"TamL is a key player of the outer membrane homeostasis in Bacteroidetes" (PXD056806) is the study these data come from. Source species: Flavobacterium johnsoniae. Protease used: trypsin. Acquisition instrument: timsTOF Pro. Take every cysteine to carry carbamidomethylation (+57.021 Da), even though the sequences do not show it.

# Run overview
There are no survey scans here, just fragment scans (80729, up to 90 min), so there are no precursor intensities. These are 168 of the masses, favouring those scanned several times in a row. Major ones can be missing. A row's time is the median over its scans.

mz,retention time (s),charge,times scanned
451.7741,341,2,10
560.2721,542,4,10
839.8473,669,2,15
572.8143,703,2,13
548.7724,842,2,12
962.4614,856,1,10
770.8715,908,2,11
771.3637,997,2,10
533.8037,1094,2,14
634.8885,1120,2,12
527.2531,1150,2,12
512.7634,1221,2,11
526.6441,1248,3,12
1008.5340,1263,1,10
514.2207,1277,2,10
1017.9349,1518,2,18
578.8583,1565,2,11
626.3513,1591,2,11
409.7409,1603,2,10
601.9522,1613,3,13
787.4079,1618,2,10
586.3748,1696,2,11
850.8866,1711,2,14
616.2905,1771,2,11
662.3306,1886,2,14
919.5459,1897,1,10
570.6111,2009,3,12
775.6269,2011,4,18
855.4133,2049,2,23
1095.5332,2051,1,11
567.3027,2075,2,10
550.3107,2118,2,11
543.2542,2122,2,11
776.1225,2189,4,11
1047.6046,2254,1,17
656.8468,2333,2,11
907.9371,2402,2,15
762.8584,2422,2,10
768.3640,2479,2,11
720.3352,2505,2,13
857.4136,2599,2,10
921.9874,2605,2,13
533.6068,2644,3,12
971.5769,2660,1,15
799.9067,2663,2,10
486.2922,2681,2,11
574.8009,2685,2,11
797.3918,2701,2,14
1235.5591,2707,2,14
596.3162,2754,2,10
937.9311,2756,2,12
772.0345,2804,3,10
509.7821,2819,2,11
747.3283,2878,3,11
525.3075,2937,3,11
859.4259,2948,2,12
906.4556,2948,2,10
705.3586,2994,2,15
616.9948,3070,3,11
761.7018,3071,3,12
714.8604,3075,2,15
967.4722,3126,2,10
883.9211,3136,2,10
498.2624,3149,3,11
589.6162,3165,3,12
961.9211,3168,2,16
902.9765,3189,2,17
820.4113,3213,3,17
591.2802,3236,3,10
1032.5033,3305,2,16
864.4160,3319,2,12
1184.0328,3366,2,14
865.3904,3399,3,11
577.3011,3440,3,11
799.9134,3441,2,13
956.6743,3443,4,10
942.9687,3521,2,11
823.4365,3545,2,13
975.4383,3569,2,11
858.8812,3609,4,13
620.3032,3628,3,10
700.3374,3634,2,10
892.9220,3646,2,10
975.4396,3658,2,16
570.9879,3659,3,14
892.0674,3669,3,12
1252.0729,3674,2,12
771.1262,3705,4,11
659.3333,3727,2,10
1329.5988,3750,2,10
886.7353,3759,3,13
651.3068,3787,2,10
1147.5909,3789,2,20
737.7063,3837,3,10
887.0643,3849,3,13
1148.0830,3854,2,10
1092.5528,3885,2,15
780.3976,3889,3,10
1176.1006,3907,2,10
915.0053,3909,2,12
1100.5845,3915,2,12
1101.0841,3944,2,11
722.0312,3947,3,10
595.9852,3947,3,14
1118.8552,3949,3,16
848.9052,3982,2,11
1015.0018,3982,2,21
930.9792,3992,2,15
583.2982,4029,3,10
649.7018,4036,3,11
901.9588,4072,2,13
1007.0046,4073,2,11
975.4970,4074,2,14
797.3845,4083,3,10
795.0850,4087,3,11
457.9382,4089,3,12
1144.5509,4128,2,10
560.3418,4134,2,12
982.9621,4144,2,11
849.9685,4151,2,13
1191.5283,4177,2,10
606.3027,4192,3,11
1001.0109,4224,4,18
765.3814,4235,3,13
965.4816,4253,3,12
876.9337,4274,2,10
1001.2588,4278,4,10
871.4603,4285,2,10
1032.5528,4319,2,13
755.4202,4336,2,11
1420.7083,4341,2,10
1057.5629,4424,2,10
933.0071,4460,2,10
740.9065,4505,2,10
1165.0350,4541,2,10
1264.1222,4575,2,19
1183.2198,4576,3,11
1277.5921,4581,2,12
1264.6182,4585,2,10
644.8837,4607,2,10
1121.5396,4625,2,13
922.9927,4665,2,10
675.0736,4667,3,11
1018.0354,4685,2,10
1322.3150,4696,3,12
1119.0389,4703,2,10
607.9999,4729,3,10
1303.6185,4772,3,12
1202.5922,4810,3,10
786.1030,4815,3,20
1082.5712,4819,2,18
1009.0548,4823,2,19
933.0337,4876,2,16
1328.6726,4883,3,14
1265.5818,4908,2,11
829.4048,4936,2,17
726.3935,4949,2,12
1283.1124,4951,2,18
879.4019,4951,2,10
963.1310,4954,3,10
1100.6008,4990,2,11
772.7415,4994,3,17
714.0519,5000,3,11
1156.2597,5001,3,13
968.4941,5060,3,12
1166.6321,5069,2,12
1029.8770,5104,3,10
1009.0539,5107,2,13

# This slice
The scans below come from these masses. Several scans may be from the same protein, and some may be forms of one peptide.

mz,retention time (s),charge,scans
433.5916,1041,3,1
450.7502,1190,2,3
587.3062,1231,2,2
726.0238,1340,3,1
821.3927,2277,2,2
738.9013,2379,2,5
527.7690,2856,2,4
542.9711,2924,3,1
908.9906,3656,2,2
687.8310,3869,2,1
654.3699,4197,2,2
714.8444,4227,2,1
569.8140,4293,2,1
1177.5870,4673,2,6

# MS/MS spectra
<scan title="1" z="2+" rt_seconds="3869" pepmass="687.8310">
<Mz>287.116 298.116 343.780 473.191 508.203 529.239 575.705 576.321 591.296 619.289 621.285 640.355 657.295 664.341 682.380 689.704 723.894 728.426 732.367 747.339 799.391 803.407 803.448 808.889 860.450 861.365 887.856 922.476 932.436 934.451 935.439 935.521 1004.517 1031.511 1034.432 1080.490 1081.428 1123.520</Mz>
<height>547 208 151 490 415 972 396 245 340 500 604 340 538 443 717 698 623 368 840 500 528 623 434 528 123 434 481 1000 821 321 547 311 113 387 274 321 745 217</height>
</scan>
Candidate sequences:
* VDEVEALWEER (confident)
Marked peaks:
mz,ion
619.289,y4+
732.367,y5+
803.407,y6+
932.436,y7+
1031.511,y8+

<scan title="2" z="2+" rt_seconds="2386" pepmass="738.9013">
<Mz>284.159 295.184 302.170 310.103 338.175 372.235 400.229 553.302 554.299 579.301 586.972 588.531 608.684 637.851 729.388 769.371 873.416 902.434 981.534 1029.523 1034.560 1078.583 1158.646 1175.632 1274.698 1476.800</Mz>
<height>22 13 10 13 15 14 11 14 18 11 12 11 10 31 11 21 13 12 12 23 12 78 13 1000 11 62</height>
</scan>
Candidate sequences:
* TTVPPVITDDYKK (confident)
Marked peaks:
mz,ion
284.159,b3-H2O+
302.170,b3+
553.302,y4+
637.851,y11++
769.371,y6+
981.534,y8+
1078.583,y9+
1175.632,y10+
1274.698,y11+
1476.800,parent+

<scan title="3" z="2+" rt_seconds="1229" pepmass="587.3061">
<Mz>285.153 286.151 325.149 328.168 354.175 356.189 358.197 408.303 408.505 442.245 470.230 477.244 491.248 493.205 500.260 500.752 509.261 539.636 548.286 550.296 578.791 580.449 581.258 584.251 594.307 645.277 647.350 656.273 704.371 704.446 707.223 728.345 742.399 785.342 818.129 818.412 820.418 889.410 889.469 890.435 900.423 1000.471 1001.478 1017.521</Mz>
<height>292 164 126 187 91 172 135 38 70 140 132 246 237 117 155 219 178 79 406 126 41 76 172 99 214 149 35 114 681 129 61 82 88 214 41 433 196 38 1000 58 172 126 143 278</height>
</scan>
Candidate sequences:
* GVQANGVAACVK (confident)
Marked peaks:
mz,ion
285.153,b3+
356.189,b4+
470.230,b5+
477.244,y4+
500.752,y10-NH3++
509.261,y10++
548.286,y5+
578.791,parent-NH3++
647.350,y6+
704.371,y7+
818.412,y8+
889.469,y9+
1000.471,y10-NH3+
1001.478,y10-NH3+ iso1
1017.521,y10+

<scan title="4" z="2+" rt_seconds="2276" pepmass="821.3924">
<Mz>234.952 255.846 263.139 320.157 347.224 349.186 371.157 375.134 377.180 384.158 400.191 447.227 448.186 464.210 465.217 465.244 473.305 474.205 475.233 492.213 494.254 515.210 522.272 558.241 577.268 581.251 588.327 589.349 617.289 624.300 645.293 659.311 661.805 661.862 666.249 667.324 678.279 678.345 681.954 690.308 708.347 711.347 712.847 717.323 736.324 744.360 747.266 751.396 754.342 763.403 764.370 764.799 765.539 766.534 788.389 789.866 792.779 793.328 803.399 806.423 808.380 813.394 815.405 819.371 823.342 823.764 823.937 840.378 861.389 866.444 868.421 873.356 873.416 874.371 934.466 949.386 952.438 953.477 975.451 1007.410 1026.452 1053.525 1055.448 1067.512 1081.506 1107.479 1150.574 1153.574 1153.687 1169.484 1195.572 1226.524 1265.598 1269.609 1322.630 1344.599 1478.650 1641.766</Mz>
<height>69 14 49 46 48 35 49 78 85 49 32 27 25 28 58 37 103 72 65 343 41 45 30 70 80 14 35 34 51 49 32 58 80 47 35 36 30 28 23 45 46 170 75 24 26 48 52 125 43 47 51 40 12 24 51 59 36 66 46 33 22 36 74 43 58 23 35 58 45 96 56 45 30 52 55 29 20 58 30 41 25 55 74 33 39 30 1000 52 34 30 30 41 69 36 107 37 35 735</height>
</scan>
Candidate sequences:
* GYVGDPTSNYN[+0.9840]GVVAK (confident)
Marked peaks:
mz,ion
320.157,b3+
349.186,a4+
371.157,int(GDPT)
377.180,b4+
464.210,a5+
473.305,y5+
474.205,b5-H2O+
492.213,b5+
588.327,y6+
624.300,y12-H2O++
661.805,y13++
690.308,b7+
711.347,y14++
751.396,y7+
874.371,b9-NH3+
934.466,y9-H2O+
1053.525,y10+
1150.574,y11+
1169.484,b11+
1265.598,y12+
1322.630,y13+
1478.650,b15-NH3+
1641.766,parent+

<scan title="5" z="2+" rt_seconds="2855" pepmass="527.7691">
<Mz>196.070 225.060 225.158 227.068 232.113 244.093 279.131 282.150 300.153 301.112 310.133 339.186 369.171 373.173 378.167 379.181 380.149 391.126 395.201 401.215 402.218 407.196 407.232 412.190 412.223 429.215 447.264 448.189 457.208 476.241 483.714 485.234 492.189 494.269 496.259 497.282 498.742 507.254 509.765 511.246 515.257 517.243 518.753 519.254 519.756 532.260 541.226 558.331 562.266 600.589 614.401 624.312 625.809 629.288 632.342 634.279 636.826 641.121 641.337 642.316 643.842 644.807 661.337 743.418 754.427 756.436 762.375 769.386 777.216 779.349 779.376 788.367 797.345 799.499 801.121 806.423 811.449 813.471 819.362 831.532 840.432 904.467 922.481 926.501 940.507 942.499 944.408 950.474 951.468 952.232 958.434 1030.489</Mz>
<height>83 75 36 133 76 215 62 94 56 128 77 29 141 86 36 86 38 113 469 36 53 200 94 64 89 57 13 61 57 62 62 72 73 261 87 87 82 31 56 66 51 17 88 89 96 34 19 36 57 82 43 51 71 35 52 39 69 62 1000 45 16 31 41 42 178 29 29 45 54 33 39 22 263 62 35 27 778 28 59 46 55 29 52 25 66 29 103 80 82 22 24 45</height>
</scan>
Candidate sequences:
* NEGIFVGYR (confident)
Marked peaks:
mz,ion
227.068,b2-NH3+
244.093,b2+
300.153,int(EGI)
301.112,b3+
395.201,y3+
494.269,y4+
519.254,parent-NH3++
519.756,parent-NH3++ iso1
624.312,y5-NH3+
641.337,y5+
642.316,b6-H2O+
754.427,y6+
811.449,y7+
922.481,y8-H2O+
940.507,y8+

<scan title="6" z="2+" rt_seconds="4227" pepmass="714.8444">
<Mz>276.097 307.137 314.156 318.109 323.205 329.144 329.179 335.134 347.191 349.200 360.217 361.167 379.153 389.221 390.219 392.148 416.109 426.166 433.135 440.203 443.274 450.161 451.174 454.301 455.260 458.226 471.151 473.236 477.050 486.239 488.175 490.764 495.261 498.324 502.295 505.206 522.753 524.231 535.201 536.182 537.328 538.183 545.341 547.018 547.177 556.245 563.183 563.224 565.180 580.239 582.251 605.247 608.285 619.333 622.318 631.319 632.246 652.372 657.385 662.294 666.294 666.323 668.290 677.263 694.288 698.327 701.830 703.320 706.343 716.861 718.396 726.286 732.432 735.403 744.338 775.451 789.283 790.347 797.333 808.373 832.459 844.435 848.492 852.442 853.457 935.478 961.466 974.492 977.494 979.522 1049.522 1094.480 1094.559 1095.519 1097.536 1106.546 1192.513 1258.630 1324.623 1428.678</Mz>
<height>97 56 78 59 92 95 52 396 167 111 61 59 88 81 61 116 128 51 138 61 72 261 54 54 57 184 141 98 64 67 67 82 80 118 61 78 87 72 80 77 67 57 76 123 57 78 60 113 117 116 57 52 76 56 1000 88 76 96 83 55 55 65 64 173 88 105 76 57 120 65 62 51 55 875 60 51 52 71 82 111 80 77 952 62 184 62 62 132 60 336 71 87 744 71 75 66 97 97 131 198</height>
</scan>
Candidate sequences:
* NGYDMLIFQAEK (confident)
Marked peaks:
mz,ion
307.137,a3+
318.109,b3-NH3+
329.144,int(QAE)
329.179,y3-H2O+
335.134,b3+
347.191,y3+
433.135,b4-NH3+
450.161,b4+
458.226,y4-NH3+
622.318,y5+
666.294,a6+
677.263,b6-NH3+
694.288,b6+
735.403,y6+
790.347,b7-NH3+
848.492,y7+
979.522,y8+
1094.559,y9+
1428.678,parent+

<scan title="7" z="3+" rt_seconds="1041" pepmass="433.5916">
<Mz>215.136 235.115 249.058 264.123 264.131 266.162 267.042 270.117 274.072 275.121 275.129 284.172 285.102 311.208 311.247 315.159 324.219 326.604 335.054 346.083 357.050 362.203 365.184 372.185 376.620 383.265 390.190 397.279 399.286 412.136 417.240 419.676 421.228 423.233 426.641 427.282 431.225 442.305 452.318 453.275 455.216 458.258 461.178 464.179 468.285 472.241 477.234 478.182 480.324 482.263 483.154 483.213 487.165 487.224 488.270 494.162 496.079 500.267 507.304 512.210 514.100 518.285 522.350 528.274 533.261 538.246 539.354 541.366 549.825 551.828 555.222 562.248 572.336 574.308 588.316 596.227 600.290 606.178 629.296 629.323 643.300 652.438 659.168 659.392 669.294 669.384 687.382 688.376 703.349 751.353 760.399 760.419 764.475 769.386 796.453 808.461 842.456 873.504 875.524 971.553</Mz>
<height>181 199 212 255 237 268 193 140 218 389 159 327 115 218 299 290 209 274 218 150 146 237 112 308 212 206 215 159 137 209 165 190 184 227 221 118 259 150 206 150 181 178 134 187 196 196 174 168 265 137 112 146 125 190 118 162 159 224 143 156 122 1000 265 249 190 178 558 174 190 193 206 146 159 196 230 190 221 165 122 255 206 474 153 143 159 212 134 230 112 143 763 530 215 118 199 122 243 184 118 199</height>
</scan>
Candidate sequences:
* SLKPLLEPHHK (confident)
Marked peaks:
mz,ion
266.162,y2-H2O+
284.172,y2+
311.208,b3-H2O+
315.159,y5-H2O++
421.228,y3+
518.285,y4+
539.354,b5+
549.825,y9++
629.323,y5-H2O+
652.438,b6+
760.419,y6+
873.504,y7+

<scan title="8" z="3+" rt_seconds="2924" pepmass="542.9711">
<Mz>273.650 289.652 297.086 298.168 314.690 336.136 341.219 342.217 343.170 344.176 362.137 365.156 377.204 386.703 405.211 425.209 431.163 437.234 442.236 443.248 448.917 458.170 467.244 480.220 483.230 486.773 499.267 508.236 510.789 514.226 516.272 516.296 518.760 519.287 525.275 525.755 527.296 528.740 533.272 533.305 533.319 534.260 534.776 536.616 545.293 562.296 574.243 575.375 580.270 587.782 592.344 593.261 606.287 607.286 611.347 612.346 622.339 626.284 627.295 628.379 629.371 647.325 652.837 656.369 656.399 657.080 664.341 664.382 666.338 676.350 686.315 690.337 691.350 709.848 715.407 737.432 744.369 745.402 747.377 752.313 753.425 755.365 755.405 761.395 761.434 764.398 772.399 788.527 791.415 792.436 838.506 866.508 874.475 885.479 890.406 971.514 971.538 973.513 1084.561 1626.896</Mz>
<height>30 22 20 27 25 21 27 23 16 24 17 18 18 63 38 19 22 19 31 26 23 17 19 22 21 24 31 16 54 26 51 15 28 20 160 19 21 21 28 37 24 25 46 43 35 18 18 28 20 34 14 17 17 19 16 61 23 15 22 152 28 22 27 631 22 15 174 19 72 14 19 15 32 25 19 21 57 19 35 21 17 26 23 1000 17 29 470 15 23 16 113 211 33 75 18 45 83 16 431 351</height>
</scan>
Candidate sequences:
* RGEVTIPIPMKTER (confident)
Marked peaks:
mz,ion
343.170,b3+
405.211,y3+
425.209,b4-NH3+
442.236,b4+
443.248,int(EVTI)
516.272,y4-NH3+
525.275,b5-H2O+
533.305,y4+
628.379,a6+
647.325,y5-NH3+
656.369,b6+
664.341,y5+
744.369,y6-NH3+
753.425,b7+
761.395,y6+
838.506,a8+
866.508,b8+
874.475,y7+
971.538,y8+
1626.896,parent+

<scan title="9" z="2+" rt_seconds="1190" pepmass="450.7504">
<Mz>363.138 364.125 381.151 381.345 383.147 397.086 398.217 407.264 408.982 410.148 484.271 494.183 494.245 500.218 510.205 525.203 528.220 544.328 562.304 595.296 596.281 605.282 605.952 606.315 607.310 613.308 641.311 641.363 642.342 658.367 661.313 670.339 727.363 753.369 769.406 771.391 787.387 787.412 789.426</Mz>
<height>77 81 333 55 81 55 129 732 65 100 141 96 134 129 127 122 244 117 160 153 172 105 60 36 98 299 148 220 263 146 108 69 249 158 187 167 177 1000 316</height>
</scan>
Candidate sequences:
* IENHFLK (confident)
Marked peaks:
mz,ion
407.264,y3+
494.245,b4+
528.220,int(ENHF)
544.328,y4+
641.311,b5+
658.367,y5+
769.406,y6-H2O+
787.412,y6+

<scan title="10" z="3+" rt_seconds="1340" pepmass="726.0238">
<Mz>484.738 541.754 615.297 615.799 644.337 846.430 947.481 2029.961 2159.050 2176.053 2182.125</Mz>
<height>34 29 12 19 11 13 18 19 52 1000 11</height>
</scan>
Candidate sequences:
* NGGRPSVYHNFTTTPNNTAK (probable)
Marked peaks:
mz,ion
484.738,b9++
541.754,b10++
615.297,b11++
644.337,y6+
846.430,y8+
947.481,y9+
2029.961,b19+
2176.053,parent+

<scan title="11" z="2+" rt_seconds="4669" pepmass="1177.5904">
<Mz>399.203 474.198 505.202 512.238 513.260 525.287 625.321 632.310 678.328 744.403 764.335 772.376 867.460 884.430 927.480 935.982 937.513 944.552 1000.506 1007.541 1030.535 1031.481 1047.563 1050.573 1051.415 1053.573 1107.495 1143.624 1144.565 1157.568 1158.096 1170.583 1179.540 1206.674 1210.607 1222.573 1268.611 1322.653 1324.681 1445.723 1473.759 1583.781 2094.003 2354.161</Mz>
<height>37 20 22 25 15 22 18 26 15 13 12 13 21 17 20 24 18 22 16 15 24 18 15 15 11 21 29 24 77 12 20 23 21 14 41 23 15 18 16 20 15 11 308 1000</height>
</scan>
Candidate sequences:
* LFPGDEICVIGTDAQITEFTK (probable)
Marked peaks:
mz,ion
512.238,int(PGDEI)
625.321,y5+
772.376,b7+
937.513,y8+
1031.481,b9+
1144.565,b10+
1210.607,y11+
2094.003,y19+
2354.161,parent+

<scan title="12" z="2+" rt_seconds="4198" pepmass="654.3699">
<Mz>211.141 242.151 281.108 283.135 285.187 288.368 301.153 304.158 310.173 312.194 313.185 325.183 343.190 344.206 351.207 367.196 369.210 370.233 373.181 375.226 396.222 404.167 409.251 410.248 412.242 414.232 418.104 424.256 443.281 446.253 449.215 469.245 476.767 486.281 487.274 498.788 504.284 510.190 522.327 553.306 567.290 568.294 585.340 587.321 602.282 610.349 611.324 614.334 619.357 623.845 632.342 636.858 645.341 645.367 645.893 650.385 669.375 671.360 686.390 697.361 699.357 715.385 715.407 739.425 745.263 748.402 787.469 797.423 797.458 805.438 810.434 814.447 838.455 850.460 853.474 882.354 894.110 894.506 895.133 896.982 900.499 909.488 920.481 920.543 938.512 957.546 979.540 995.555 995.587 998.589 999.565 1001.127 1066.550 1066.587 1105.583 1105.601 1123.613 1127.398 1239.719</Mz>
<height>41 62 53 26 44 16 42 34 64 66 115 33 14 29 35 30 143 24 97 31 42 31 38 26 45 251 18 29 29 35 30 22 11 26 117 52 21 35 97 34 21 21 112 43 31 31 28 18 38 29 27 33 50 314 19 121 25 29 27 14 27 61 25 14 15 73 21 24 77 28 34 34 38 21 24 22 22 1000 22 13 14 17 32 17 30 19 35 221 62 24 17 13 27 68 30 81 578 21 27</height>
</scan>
Candidate sequences:
* ALGATPFQIVYK (confident)
Marked peaks:
mz,ion
242.151,b3+
310.173,y2+
313.185,b4+
396.222,b5-H2O+
409.251,y3+
414.232,b5+
522.327,y4+
553.306,y10-H2O++
585.340,int(PFQIV)
610.349,y11-NH3++
645.367,parent-H2O++
650.385,y5+
748.402,int(PFQIVY)
797.458,y6+
894.506,y7+
995.555,y8+
1066.587,y9+
1105.601,y10-H2O+
1123.613,y10+

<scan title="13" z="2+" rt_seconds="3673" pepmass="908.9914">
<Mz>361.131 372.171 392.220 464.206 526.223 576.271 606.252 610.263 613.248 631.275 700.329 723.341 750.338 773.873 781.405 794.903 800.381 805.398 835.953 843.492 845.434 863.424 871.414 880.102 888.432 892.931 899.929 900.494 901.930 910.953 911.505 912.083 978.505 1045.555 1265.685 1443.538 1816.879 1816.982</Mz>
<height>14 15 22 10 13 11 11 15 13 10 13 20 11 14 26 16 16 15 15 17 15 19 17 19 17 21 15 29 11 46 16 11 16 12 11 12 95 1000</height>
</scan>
Candidate sequences:
* KKELNDLLLSSADGWK (probable)
Marked peaks:
mz,ion
576.271,y5+
750.338,y7+
835.953,b15++
863.424,y8+
900.494,parent-NH3++
1816.982,parent+

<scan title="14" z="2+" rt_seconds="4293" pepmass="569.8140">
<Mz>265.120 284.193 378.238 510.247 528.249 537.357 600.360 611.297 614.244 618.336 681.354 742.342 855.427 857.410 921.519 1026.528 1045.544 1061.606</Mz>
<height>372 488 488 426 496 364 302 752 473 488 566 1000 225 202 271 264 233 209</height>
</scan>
Candidate sequences:
* LGLLMTSFEK (probable)
Marked peaks:
mz,ion
284.193,b3+
510.247,y4+
611.297,y5+
742.342,y6+
855.427,y7+

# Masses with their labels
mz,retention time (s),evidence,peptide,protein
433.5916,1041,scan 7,SLKPLLEPHHK,Shikimate dehydrogenase (A0A1M5PDT7)
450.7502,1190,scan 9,IENHFLK,"Transporter, CPA2 family (A0A1M6WLL9)"
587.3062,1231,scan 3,GVQANGVAACVK,Candidate beta-glycosidase Glycoside hydrolase family 3 (A5FEH0)
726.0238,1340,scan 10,NGGRPSVYHNFTTTPNNTAK,Hypothetical lipoprotein (A5FFW4)
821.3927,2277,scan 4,GYVGDPTSNYN[+0.9840]GVVAK,Candidate beta-glycosidase Glycoside hydrolase family 3 (A5FEH0)
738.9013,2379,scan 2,TTVPPVITDDYKK,Hypothetical lipoprotein (A5FFW4)
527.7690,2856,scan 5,NEGIFVGYR,Candidate beta-glycosidase Glycoside hydrolase family 3 (A5FEH0)
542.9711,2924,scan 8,RGEVTIPIPMKTER,"Transporter, CPA2 family (A0A1M6WLL9)"
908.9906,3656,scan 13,KKELNDLLLSSADGWK,Hypothetical lipoprotein (A5FFW4)
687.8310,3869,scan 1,VDEVEALWEER,"Transporter, CPA2 family (A0A1M6WLL9)"
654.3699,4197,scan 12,ALGATPFQIVYK,D-methionine transport system permease protein MetI (A0A1M6ZTM9)
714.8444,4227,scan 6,NGYDMLIFQAEK,Shikimate dehydrogenase (A0A1M5PDT7)
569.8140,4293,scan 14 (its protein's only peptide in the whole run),LGLLMTSFEK,Glycosyl hydrolase family 88 (A0A1J7CE51) (rests on one peptide)
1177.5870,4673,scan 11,LFPGDEICVIGTDAQITEFTK,"Transporter, CPA2 family (A0A1M6WLL9)"

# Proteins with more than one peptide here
- Scans 1, 8, 9 and 11: 4 peptides of Transporter, CPA2 family (SAMN05444388_102598, A0A1M6WLL9). These scans cover residues 491-501, 560-566 and 624-658 of its 745 residues.
- Scans 2, 10 and 13: 3 peptides of Hypothetical lipoprotein (Fjoh_2891, A5FFW4). These scans cover residues 43-58, 285-297 and 361-380 of its 447 residues.
- Scans 3, 4 and 5: 3 peptides of Candidate beta-glycosidase Glycoside hydrolase family 3 (Fjoh_3389, A5FEH0). These scans cover residues 176-187, 432-447 and 592-600 of its 738 residues.
- Scans 6 and 7: 2 peptides of Shikimate dehydrogenase (SAMN05444388_105337, A0A1M5PDT7). These scans cover residues 114-124 and 231-242 of its 249 residues.